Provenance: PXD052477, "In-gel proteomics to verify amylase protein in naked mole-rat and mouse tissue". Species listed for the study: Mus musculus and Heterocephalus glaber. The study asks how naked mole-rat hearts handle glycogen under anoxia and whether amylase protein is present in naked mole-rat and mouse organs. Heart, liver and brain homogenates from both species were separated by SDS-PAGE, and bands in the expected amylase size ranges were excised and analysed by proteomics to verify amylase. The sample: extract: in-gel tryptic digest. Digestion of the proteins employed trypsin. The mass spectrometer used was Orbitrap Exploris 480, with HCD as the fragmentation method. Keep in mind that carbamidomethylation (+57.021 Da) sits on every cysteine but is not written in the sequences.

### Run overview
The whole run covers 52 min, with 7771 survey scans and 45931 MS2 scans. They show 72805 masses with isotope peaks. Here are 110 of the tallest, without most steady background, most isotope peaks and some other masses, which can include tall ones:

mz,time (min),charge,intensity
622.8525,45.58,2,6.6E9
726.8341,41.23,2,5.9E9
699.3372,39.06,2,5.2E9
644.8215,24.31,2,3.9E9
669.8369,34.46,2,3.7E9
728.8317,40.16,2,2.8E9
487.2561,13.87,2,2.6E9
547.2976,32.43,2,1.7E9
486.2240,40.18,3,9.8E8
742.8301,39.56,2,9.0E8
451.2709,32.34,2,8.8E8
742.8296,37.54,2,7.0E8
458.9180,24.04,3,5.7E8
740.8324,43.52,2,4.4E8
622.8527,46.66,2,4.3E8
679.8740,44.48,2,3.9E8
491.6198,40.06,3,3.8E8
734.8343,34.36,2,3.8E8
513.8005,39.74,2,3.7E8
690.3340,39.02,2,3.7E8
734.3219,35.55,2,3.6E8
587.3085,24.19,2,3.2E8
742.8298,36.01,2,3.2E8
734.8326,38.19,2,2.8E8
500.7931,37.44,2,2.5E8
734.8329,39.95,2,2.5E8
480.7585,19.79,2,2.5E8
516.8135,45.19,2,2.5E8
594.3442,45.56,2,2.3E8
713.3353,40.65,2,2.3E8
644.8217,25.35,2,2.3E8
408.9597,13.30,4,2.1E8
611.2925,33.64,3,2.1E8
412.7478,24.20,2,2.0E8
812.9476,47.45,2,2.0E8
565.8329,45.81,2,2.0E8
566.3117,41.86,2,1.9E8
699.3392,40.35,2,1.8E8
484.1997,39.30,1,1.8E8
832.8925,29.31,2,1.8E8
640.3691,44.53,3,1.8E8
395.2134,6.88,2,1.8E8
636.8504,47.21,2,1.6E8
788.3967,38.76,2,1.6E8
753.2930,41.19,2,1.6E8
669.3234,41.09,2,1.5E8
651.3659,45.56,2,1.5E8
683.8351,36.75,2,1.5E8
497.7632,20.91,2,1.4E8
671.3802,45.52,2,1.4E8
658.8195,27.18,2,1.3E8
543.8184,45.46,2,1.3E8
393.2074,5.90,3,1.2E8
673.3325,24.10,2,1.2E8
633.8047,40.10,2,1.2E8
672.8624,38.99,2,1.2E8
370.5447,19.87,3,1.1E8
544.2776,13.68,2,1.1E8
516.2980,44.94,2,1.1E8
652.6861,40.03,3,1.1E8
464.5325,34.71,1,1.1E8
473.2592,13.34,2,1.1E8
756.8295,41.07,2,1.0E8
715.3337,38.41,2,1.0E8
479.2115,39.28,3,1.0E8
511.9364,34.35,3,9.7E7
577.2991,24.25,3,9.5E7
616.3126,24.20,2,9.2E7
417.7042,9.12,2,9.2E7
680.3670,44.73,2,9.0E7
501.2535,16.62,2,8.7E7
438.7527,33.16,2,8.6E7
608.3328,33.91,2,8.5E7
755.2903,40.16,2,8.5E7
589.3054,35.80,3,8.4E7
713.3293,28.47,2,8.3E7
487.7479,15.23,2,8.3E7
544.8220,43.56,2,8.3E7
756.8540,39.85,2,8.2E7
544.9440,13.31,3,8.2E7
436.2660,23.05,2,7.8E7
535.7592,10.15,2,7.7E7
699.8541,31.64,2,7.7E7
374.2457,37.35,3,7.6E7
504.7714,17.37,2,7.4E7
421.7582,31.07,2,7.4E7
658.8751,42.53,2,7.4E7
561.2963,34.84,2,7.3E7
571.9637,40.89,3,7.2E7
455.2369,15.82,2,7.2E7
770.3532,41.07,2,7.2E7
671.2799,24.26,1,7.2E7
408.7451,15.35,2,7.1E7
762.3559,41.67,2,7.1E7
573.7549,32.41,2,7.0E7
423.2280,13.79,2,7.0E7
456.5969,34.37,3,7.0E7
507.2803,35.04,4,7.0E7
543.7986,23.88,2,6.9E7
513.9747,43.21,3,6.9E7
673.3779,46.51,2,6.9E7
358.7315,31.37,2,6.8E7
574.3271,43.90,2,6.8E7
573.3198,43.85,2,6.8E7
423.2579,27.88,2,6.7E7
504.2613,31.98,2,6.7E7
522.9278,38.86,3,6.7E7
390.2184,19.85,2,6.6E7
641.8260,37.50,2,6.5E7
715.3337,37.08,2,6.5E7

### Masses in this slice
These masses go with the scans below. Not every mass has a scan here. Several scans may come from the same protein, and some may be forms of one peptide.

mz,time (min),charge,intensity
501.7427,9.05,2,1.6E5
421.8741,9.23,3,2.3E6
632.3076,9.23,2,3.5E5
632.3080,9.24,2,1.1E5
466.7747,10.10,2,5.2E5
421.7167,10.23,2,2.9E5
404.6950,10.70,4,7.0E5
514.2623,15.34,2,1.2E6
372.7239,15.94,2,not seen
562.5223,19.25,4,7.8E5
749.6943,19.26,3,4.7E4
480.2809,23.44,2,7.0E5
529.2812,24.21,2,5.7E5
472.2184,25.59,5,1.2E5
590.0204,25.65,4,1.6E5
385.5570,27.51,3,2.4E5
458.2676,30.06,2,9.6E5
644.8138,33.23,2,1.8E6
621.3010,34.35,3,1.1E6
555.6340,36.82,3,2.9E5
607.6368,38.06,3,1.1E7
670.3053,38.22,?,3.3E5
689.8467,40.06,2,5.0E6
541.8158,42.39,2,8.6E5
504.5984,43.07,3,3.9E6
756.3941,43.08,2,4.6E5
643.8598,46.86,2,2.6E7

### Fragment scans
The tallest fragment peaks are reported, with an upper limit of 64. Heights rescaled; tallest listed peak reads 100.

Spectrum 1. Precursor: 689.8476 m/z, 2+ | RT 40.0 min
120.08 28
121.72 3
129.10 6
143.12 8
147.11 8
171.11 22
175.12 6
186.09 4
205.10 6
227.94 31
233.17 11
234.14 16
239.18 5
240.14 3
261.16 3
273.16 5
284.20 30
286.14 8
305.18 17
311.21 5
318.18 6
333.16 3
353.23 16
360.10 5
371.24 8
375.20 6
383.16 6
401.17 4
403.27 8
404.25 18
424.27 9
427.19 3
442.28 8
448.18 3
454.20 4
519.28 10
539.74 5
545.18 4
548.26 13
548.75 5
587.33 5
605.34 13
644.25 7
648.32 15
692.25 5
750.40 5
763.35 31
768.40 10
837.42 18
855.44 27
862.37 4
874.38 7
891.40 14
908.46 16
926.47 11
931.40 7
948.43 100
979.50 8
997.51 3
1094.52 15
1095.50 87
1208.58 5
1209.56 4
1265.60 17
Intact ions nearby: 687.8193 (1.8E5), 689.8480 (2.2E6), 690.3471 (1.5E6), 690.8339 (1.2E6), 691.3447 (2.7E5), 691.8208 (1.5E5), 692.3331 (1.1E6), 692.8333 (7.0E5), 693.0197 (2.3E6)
What each peak is: y1 +K at 147.11, y2 +S at 234.14, y3 +A at 305.18, y4 +V at 404.25, y5 +D at 519.28, y6 +E at 648.32, y7 +D at 763.35, y8 +Q at 891.40, y9 +G at 948.43, y10 +F at 1095.50, y10^2 at 548.26, y11 +I at 1208.58, y12 +G at 1265.60, b2 +IG at 171.11, b3 +I at 284.20, y1-H2O at 129.10, y8-NH3 at 874.38, y9-NH3 at 931.40, y10-NH3^2 at 539.74, a2 at 143.12, int. GQ at 186.09, int. FG at 205.10, int. IF-CO at 233.17, int. IF at 261.16, int. DVA at 286.14, int. GIF at 318.18, int. FGQ at 333.16, int. DED at 360.10, int. GIFG at 375.20, int. FGQD at 448.18, immonium F at 120.08
Match: IGIFGQDEDVASK
Conf.: 0.99
From: Calcium-transporting ATPase (Atp2a2, A0AAX6P4V2, Heterocephalus glaber)

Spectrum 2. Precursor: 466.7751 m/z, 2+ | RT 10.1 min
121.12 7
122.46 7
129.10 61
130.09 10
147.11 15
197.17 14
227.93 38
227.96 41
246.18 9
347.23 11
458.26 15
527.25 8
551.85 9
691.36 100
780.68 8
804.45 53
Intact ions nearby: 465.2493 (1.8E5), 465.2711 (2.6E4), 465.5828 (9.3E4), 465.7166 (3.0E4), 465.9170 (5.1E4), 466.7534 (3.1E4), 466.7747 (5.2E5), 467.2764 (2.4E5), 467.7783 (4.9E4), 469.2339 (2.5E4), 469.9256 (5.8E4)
What each peak is: y1 +K at 147.11, y2 +V at 246.18, y3 +T at 347.23, y6 +SQE at 691.36, y7 +I at 804.45, y1-H2O at 129.10, y1-NH3 at 130.09, prec-NH3^2 at 458.26
Match: KISQETVK
Conf.: 0.99
From: Coiled-coil domain-containing protein 91 isoform X1 (Ccdc91, A0AAX6R4R0, Heterocephalus glaber)

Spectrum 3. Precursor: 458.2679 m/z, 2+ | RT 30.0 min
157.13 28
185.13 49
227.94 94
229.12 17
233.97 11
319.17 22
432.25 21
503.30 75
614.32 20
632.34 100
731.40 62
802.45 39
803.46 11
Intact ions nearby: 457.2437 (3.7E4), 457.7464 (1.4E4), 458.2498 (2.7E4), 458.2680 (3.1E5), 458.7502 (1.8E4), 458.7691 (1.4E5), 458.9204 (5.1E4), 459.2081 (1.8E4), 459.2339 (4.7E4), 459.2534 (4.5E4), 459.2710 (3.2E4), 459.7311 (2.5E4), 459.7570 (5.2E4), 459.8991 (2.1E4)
What each peak is: y3 +GSR at 319.17, y4 +I at 432.25, y5 +A at 503.30, y6 +E at 632.34, y7 +V at 731.40, y8 +A at 802.45, b2 +LA at 185.13, y6-H2O at 614.32, a2 at 157.13, int. VE at 229.12
Match: LAVEAIGSR
Conf.: 0.99
From: Intercellular adhesion molecule 2 (GW7_17444, G5BDI1, Heterocephalus glaber)

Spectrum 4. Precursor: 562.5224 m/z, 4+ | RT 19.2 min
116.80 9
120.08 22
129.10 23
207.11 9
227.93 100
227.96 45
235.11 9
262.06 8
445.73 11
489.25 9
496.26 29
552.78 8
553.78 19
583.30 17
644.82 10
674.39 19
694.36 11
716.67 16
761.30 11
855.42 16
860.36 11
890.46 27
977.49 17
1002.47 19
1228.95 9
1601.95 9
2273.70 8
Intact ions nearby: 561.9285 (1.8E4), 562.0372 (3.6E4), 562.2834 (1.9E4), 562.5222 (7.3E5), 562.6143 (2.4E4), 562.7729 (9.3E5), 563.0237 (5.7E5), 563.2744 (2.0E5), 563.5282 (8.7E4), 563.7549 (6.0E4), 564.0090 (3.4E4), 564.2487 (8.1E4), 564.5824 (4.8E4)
What each peak is: y4 at 496.26, y5 +S at 583.30, y8 +GSQ at 855.42, y9 +F at 1002.47, y12^2 +SAK at 644.82, y13^2 +V at 694.36, y20^3 at 716.67, b8 at 860.36, immonium F at 120.08
Match: VSGEKDEDVSAKFGSQSPSHR
Conf.: 0.90
From: Sarcoplasmic reticulum histidine-rich calcium-binding protein (GW7_13612, G5BAF4, Heterocephalus glaber)

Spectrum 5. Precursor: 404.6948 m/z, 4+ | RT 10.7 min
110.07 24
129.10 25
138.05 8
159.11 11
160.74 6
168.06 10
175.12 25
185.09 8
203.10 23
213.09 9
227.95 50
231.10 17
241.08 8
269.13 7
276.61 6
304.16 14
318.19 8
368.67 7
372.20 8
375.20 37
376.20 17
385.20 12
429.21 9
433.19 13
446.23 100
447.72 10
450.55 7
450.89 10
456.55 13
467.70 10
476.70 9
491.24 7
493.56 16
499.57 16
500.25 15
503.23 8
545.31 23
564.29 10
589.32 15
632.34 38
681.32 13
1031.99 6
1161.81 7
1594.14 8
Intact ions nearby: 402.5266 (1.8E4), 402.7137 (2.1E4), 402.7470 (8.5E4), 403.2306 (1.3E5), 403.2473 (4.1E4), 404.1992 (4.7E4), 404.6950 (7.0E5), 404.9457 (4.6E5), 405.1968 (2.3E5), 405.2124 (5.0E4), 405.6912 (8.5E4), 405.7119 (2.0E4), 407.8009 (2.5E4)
What each peak is: y1 +R at 175.12, y2 +E at 304.16, y3 +A at 375.20, y4 +A at 446.23, y5 +V at 545.31, y6 +S at 632.34, y7^2 +H at 385.20, y9^2 +TE at 500.25, y10^2 +K at 564.29, b2 +TE at 231.10, y4-NH3 at 429.21, y7-H2O^2 at 376.20, y9-H2O^2 at 491.24, b2-H2O at 213.09, a2 at 203.10, immonium H at 110.07
Match: TEEEKTEHSVAAER
Conf.: 0.99
From: Acyl-coenzyme A thioesterase 11 (Acot11, A0AAX6QIS7, Heterocephalus glaber)

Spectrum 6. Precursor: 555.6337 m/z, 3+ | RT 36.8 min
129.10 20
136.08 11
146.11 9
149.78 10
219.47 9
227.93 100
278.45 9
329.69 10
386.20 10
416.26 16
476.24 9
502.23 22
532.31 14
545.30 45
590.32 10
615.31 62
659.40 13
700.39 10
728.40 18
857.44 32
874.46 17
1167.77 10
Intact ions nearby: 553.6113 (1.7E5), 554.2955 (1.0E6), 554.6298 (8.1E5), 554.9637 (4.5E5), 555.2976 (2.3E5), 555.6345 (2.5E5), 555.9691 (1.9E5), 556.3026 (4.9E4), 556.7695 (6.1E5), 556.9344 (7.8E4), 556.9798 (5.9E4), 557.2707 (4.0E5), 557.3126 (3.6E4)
What each peak is: y4 at 532.31, b4 at 502.23, b5 +L at 615.31, b6 +I at 728.40, b7 +E at 857.44, y1-H2O at 129.10, y3-H2O at 386.20, immonium Y at 136.08
Match: TRDELIEYIKEQK
Conf.: 0.90
From: Coiled-coil domain-containing protein 91 isoform X1 (Ccdc91, A0AAX6R4R0, Heterocephalus glaber)

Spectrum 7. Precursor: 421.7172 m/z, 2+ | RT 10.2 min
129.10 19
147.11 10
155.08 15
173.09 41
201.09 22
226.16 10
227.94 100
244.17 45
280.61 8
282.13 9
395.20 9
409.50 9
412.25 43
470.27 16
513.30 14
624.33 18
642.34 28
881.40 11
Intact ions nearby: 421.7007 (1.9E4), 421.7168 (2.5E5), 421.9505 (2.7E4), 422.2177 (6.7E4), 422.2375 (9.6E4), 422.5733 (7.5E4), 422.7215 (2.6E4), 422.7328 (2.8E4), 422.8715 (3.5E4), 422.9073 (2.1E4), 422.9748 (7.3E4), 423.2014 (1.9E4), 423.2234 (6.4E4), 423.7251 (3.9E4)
What each peak is: y1 +K at 147.11, y2 +P at 244.17, y4 +PA at 412.25, y5 +T at 513.30, y6 +E at 642.34, b2 +AE at 201.09, y1-H2O at 129.10, y6-H2O at 624.33, a2 at 173.09
Match: AEETPAPK
Conf.: 0.99
From: Phosphodiesterase (Pde3a, A0AAX6SYA1, Heterocephalus glaber)

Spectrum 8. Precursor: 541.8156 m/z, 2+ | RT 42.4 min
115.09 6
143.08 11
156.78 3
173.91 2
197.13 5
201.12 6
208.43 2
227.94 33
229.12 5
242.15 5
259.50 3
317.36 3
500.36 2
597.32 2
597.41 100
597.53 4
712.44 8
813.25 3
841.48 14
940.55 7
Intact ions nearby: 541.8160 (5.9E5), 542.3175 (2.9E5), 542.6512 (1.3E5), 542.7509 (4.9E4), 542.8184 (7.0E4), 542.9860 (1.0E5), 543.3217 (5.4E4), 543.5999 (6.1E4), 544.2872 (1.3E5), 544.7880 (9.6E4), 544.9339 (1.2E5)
What each peak is: y4 at 500.36, y5 +P at 597.41, y6 +D at 712.44, y7 +E at 841.48, y8 +V at 940.55, b2 +AA at 143.08, b3 +V at 242.15, a2 at 115.09, int. VE-CO at 201.12, int. VE at 229.12
Match: AAVEDPRVLL
Conf.: 0.99
From: Dihydrolipoyllysine-residue succinyltransferase component of 2-oxoglutarate dehydrogenase complex, mitochondrial (Dlst, Q9D2G2, Mus musculus)

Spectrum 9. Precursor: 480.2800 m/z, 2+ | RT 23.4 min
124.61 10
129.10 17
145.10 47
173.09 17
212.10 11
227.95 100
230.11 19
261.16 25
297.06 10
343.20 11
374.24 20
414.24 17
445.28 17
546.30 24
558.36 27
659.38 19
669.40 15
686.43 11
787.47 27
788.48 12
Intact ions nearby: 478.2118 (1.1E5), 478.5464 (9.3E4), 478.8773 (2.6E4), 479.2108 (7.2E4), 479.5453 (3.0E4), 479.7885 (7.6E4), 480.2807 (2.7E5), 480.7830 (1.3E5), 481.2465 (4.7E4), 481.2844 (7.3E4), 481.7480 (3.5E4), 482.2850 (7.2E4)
What each peak is: y2 +NK at 261.16, y3 +I at 374.24, y4 +A at 445.28, y5 +L at 558.36, y6 +Q at 686.43, y7 +T at 787.47, b2 +TA at 173.09, y1-H2O at 129.10, y6-NH3 at 669.40, a2 at 145.10, int. TQ-H2O at 212.10, int. TQ at 230.11, int. TQL at 343.20, int. ATQL at 414.24
Match: TATQLAINK
Conf.: 0.99
From: T-complex protein 1 subunit eta (Cct7, A0AAX6PDS9, Heterocephalus glaber)

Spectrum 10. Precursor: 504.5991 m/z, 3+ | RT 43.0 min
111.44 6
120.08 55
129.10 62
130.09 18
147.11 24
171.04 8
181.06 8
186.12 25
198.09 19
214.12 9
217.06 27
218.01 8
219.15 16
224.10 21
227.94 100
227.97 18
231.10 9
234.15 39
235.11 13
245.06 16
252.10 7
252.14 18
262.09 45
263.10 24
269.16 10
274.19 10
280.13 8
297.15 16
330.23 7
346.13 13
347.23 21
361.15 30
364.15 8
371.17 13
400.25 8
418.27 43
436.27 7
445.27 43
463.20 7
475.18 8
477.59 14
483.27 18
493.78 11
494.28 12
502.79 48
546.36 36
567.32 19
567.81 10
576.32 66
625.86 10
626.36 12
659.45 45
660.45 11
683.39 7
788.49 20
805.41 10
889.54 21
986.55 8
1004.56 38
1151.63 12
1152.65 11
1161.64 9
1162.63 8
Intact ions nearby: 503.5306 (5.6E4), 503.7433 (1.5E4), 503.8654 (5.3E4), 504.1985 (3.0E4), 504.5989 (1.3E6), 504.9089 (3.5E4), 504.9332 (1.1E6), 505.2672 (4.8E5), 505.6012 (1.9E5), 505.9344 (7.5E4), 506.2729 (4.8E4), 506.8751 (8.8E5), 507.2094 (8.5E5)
What each peak is: y1 +K at 147.11, y2 +S at 234.15, y3 +L at 347.23, y4 +A at 418.27, y5 +K at 546.36, y6 +L at 659.45, y6^2 at 330.23, y7 +E at 788.49, y8 +T at 889.54, y8^2 at 445.27, y9 +D at 1004.56, y9^2 at 502.79, y10 +F at 1151.63, y10^2 at 576.32, y11^2 +V at 625.86, b2 +M[+15.9949]N at 262.09, b3 +V at 361.15, y1-H2O at 129.10, y1-NH3 at 130.09, y4-H2O at 400.25, y8-H2O^2 at 436.27, y9-H2O at 986.55, y9-H2O^2 at 493.78, y10-H2O^2 at 567.32, y10-NH3^2 at 567.81, b2-CH4SO at 198.09, b2-NH3 at 245.06, b3-CH4SO at 297.15, prec-CH4SO^3 at 483.27, int. NV-CO at 186.12, int. NV at 214.12, int. TE at 231.10, int. FD-CO at 235.11, int. FD at 263.10, int. DTE at 346.13, immonium F at 120.08, y9-H2O^2 13C at 494.28, y11^2 13C at 626.36
Match: M[+15.9949]NVFDTELKALSK
Conf.: 0.99
From: Calcium-transporting ATPase (Atp2a2, A0AAX6P4V2, Heterocephalus glaber)

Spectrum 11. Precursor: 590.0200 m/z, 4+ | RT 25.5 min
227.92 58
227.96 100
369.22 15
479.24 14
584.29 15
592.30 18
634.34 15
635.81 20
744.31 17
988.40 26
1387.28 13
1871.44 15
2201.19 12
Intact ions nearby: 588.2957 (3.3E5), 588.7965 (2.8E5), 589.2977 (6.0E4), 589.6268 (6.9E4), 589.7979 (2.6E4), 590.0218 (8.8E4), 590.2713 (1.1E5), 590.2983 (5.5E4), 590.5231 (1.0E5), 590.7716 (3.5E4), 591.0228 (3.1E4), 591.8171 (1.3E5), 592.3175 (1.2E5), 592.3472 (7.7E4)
What each peak is: y3 +PPR at 369.22, y5 +HQ at 634.34, y7^2 +HW at 479.24, y9^2 +PE at 592.30, y10^2 +S at 635.81, b6 at 744.31, b8 +ED at 988.40
Match: VRDEEDEDVSPEHWHQPPR
Conf.: 0.90
From: Sarcoplasmic reticulum histidine-rich calcium-binding protein (GW7_13612, G5BAF4, Heterocephalus glaber)

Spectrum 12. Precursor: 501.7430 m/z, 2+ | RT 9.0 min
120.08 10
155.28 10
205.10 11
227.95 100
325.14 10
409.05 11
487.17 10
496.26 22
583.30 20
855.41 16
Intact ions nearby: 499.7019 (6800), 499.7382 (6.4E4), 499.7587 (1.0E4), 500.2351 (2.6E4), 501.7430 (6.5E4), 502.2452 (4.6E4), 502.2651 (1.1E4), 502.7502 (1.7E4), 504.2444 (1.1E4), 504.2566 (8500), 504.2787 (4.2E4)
Compared with scan 4, this peptide measures about 1244.59 Da lighter. Shared peaks include scan 4's y4, y5 and y8.
What each peak is: y4 at 496.26, y5 +S at 583.30, y8 +GSQ at 855.41, b2 +FG at 205.10, immonium F at 120.08
Match: FGSQSPSHR
Conf.: 0.99
From: Sarcoplasmic reticulum histidine-rich calcium-binding protein (GW7_13612, G5BAF4, Heterocephalus glaber)

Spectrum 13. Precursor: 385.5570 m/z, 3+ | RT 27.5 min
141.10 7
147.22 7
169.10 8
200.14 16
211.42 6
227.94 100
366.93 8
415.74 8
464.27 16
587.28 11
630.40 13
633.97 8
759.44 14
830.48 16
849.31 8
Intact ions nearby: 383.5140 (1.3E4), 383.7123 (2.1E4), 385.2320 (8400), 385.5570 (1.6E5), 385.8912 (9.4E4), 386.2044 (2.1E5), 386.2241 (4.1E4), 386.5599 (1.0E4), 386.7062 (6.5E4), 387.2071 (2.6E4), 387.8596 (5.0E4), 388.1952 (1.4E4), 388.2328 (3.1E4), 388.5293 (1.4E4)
What each peak is: y5 at 630.40, y6 +E at 759.44, y7 +A at 830.48, y7^2 at 415.74, y8^2 +P at 464.27, a2 at 200.14
Match: NLPAEDKVLR
Conf.: 0.90
From: LOW QUALITY PROTEIN: A-kinase anchor protein 2 (LOC101719133, A0AAX6PBG6, Heterocephalus glaber)

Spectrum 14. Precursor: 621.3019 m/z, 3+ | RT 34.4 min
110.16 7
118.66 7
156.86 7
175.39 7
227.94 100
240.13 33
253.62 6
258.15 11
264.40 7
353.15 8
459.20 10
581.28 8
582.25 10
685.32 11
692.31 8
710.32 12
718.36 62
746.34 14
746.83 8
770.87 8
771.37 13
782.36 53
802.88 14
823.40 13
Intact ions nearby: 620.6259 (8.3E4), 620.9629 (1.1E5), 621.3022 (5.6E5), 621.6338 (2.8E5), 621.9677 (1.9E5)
What each peak is: y3 +HM[+15.9949]R at 459.20, y5 +PE at 685.32, y6 +P at 782.36, y12^2 at 746.34, y13^2 +L at 802.88, b3 +GSI at 258.15, b14^2 at 770.87, y6-CH4SO at 718.36, b3-H2O at 240.13, int. SHQ at 353.15, b14^2 13C at 771.37
Match: GSILEDISHQPPEHM[+15.9949]R
Conf.: 0.90
From: Sarcoplasmic reticulum histidine-rich calcium-binding protein (GW7_13612, G5BAF4, Heterocephalus glaber)

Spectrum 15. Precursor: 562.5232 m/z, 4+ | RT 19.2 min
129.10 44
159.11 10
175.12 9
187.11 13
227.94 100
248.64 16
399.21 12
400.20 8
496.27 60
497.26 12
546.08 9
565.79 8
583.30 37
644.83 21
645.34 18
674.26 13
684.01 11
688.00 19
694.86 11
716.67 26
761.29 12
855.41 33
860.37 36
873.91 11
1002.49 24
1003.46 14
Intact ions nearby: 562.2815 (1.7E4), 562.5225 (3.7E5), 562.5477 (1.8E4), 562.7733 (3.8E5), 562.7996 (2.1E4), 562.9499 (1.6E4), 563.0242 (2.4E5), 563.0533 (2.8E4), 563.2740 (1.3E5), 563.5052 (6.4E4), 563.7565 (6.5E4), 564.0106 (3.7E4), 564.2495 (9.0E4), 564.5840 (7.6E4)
Same precursor as scan 4 and at about the same time. Shared peaks include scan 4's b8, y4, y5, y8, y9, y12^2 and y20^3.
What each peak is: y1 +R at 175.12, y3 +SH at 399.21, y4 +P at 496.27, y4^2 at 248.64, y5 +S at 583.30, y8 +GSQ at 855.41, y9 +F at 1002.49, y10^2 +K at 565.79, y12^2 +SA at 644.83, y16^2 at 873.91, y20^3 at 716.67, b2 +VS at 187.11, b8 at 860.37, a2 at 159.11
Match: VSGEKDEDVSAKFGSQSPSHR
Conf.: 0.99
From: Sarcoplasmic reticulum histidine-rich calcium-binding protein (GW7_13612, G5BAF4, Heterocephalus glaber)

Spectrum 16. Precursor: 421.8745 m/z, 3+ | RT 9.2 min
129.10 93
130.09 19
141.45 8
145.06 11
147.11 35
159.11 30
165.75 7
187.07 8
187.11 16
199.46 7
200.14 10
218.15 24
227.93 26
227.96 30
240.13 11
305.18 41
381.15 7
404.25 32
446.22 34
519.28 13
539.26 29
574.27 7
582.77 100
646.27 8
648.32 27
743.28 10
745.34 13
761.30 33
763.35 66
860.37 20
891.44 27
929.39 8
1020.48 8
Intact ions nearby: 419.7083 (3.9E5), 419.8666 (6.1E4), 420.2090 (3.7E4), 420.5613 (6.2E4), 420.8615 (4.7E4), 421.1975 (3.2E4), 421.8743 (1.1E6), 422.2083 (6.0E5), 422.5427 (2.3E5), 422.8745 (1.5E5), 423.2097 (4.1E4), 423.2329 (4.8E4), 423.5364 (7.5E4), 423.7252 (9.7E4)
What each peak is: y1 +K at 147.11, y2 +A at 218.15, y3 +S at 305.18, y4 +V at 404.25, y5 +D at 519.28, y6 +E at 648.32, y7 +D at 763.35, y8 +K at 891.44, y8^2 at 446.22, y9 +E at 1020.48, y10^2 +G at 539.26, y11^2 +S at 582.77, b2 +VS at 187.11, b7 at 745.34, b8 +D at 860.37, y1-H2O at 129.10, y1-NH3 at 130.09, y2-H2O at 200.14, a2 at 159.11, int. SG at 145.06, int. GE at 187.07
Match: VSGEKDEDVSAK
Conf.: 0.99
From: Sarcoplasmic reticulum histidine-rich calcium-binding protein (GW7_13612, G5BAF4, Heterocephalus glaber)

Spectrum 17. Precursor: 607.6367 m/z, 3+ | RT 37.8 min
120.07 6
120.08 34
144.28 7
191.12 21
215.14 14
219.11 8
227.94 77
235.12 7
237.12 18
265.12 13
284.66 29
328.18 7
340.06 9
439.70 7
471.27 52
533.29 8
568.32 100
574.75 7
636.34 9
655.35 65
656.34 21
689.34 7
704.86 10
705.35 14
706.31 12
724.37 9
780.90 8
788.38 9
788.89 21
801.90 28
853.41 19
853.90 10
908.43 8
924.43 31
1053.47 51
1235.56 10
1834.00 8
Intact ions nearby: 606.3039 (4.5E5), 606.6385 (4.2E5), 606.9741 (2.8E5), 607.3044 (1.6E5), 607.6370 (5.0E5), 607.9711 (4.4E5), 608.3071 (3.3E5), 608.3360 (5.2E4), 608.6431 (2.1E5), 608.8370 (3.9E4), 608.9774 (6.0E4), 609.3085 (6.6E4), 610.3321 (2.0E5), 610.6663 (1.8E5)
What each peak is: y4 at 471.27, y5 +P at 568.32, y5^2 at 284.66, y6 +S at 655.35, y6^2 at 328.18, y14^2 at 801.90, b2 +AF at 219.11, b5 +TGR at 533.29, b8 +EFD at 924.43, b9 +E at 1053.47, b11-H2O at 1235.56, a2 at 191.12, immonium F at 120.08
Match: AFTGREFDELSPPAQR
Conf.: 0.90
From: Calcium-transporting ATPase (Atp2a2, A0AAX6P4V2, Heterocephalus glaber)

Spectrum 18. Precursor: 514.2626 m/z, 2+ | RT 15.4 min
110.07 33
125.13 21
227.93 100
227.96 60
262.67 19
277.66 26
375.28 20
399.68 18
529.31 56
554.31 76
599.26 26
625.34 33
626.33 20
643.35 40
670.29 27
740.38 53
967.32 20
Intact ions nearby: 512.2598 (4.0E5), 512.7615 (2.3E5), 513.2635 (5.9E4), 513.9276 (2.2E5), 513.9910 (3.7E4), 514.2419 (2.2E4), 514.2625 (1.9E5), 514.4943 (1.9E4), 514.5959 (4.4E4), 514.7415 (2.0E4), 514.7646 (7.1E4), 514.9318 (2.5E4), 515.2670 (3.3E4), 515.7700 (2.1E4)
What each peak is: y6 at 554.31, y6^2 at 277.66, y7 +A at 625.34, y8 +D at 740.38
Match: STVDAPPAGGR
Conf.: 0.90
From: T-complex protein 1 subunit eta (Cct7, A0AAX6PDS9, Heterocephalus glaber)

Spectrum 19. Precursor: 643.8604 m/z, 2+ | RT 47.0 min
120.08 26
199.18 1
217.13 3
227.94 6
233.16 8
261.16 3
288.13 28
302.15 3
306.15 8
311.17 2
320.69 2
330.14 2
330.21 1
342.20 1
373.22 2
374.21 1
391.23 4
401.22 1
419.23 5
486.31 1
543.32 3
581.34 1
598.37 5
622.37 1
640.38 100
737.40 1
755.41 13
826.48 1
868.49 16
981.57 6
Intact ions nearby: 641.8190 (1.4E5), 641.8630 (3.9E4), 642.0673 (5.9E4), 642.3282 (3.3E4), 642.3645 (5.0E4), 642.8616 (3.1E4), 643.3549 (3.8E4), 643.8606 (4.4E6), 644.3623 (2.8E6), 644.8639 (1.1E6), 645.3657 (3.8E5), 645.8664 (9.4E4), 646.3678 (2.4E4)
What each peak is: none made
Match: no peptide assigned

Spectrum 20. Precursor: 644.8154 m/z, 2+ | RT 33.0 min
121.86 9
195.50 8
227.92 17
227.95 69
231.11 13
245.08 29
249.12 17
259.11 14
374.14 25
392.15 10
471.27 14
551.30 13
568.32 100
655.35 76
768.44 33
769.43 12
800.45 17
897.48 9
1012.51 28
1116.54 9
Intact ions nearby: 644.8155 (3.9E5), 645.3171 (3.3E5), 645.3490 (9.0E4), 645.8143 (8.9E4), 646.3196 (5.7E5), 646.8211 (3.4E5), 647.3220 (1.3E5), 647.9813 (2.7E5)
Relative to scan 17, the neutral mass is about 532.27 Da lighter. Recurring here: that scan's y4, y5 and y6. Shifted by that mass: scan 17's b8 to 392.15 (b3 here).
What each peak is: y4 at 471.27, y5 +P at 568.32, y6 +S at 655.35, y7 +L at 768.44, y8 +E at 897.48, y9 +D at 1012.51, b3 +EFD at 392.15, y5-NH3 at 551.30, b2-H2O at 259.11, b3-H2O at 374.14, a2 at 249.12, int. DE at 245.08
Match: EFDELSPPAQR
Conf.: 0.99
From: Calcium-transporting ATPase (Atp2a2, A0AAX6P4V2, Heterocephalus glaber)

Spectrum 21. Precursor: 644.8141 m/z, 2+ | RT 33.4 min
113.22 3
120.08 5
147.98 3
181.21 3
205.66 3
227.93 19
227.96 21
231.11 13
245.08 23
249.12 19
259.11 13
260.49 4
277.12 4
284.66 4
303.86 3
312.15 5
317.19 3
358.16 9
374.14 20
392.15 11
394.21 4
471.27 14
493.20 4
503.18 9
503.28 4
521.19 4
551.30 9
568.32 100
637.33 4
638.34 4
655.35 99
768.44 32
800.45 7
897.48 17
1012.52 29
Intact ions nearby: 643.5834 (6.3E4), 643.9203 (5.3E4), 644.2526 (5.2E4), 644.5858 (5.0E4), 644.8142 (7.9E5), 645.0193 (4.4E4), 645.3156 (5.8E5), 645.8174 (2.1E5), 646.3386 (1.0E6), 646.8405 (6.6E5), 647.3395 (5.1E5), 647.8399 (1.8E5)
The same precursor as scan 20 and at about the same time. Shared peaks include that scan's b3, y4, y5, y6, y7, y8 and y9.
What each peak is: y4 at 471.27, y5 +P at 568.32, y5^2 at 284.66, y6 +S at 655.35, y7 +L at 768.44, y8 +E at 897.48, y9 +D at 1012.52, b2 +EF at 277.12, b3 +D at 392.15, b4 +E at 521.19, y5-NH3 at 551.30, y6-H2O at 637.33, b2-H2O at 259.11, b3-H2O at 374.14, b4-H2O at 503.18, a2 at 249.12, int. DE at 245.08, int. DEL at 358.16, int. PPAQ at 394.21, immonium F at 120.08
Match: EFDELSPPAQR
Conf.: 0.99
From: Calcium-transporting ATPase (Atp2a2, A0AAX6P4V2, Heterocephalus glaber)

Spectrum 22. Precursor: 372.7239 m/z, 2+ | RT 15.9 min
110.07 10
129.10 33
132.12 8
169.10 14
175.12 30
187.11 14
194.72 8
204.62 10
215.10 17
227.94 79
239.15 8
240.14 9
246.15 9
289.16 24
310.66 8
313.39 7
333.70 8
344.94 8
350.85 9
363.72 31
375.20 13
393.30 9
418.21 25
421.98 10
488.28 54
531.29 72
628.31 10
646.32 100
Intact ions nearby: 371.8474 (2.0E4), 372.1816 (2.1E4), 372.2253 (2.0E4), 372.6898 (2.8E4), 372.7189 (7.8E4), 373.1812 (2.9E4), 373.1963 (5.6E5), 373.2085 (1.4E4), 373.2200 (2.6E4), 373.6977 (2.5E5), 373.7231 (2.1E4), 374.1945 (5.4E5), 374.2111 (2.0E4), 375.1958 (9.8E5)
What each peak is: none made
Match: none found

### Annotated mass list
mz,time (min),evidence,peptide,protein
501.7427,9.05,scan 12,FGSQSPSHR,Sarcoplasmic reticulum histidine-rich calcium-binding protein (G5BAF4)
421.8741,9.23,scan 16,VSGEKDEDVSAK,Sarcoplasmic reticulum histidine-rich calcium-binding protein (G5BAF4)
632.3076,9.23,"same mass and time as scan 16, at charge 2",VSGEKDEDVSAK,Sarcoplasmic reticulum histidine-rich calcium-binding protein (G5BAF4)
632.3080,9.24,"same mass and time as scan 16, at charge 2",VSGEKDEDVSAK,Sarcoplasmic reticulum histidine-rich calcium-binding protein (G5BAF4)
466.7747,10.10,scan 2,KISQETVK,Ccdc91
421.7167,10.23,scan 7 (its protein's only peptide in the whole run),AEETPAPK,Pde3a (rests on one peptide)
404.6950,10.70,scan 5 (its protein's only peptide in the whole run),TEEEKTEHSVAAER,Acot11 (rests on one peptide)
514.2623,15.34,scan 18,STVDAPPAGGR,Cct7
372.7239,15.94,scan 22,unlabelled,-
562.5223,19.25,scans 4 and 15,VSGEKDEDVSAKFGSQSPSHR,Sarcoplasmic reticulum histidine-rich calcium-binding protein (G5BAF4)
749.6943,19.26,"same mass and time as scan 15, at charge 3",VSGEKDEDVSAKFGSQSPSHR,Sarcoplasmic reticulum histidine-rich calcium-binding protein (G5BAF4)
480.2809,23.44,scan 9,TATQLAINK,Cct7
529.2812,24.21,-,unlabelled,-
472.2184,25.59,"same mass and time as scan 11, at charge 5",VRDEEDEDVSPEHWHQPPR,Sarcoplasmic reticulum histidine-rich calcium-binding protein (G5BAF4)
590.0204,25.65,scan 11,VRDEEDEDVSPEHWHQPPR,Sarcoplasmic reticulum histidine-rich calcium-binding protein (G5BAF4)
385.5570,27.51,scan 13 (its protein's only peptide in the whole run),NLPAEDKVLR,LOW QUALITY PROTEIN: A-kinase anchor protein 2 (A0AAX6PBG6) (rests on one peptide)
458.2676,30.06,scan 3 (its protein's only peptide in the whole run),LAVEAIGSR,Intercellular adhesion molecule 2 (G5BDI1) (rests on one peptide)
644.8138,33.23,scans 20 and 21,EFDELSPPAQR,Atp2a2
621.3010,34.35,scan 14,GSILEDISHQPPEHM[+15.9949]R,Sarcoplasmic reticulum histidine-rich calcium-binding protein (G5BAF4)
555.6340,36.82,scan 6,TRDELIEYIKEQK,Ccdc91
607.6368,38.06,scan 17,AFTGREFDELSPPAQR,Atp2a2
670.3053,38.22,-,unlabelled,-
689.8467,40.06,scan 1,IGIFGQDEDVASK,Atp2a2
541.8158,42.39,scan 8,AAVEDPRVLL,Dlst
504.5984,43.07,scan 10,M[+15.9949]NVFDTELKALSK,Atp2a2
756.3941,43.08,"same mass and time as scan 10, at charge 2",M[+15.9949]NVFDTELKALSK,Atp2a2
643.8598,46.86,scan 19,unlabelled,-

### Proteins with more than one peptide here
- Scans 1, 10, 17, 20 and 21: 4 peptides of Calcium-transporting ATPase (Atp2a2, A0AAX6P4V2, Heterocephalus glaber). These scans cover residues 452-464 and 638-666 of its 997 residues.
- Scans 2 and 6: 2 peptides of Coiled-coil domain-containing protein 91 isoform X1 (Ccdc91, A0AAX6R4R0, Heterocephalus glaber). These scans cover residues 371-378 and 399-411 of its 448 residues.
- Scans 4, 11, 12, 14, 15 and 16: 5 peptides of Sarcoplasmic reticulum histidine-rich calcium-binding protein (GW7_13612, G5BAF4, Heterocephalus glaber). These scans cover residues 244-262, 320-340 and 355-370 of its 591 residues.
- Scans 9 and 18: 2 peptides of T-complex protein 1 subunit eta (Cct7, A0AAX6PDS9, Heterocephalus glaber). These scans cover residues 127-135 and 525-535 of its 543 residues.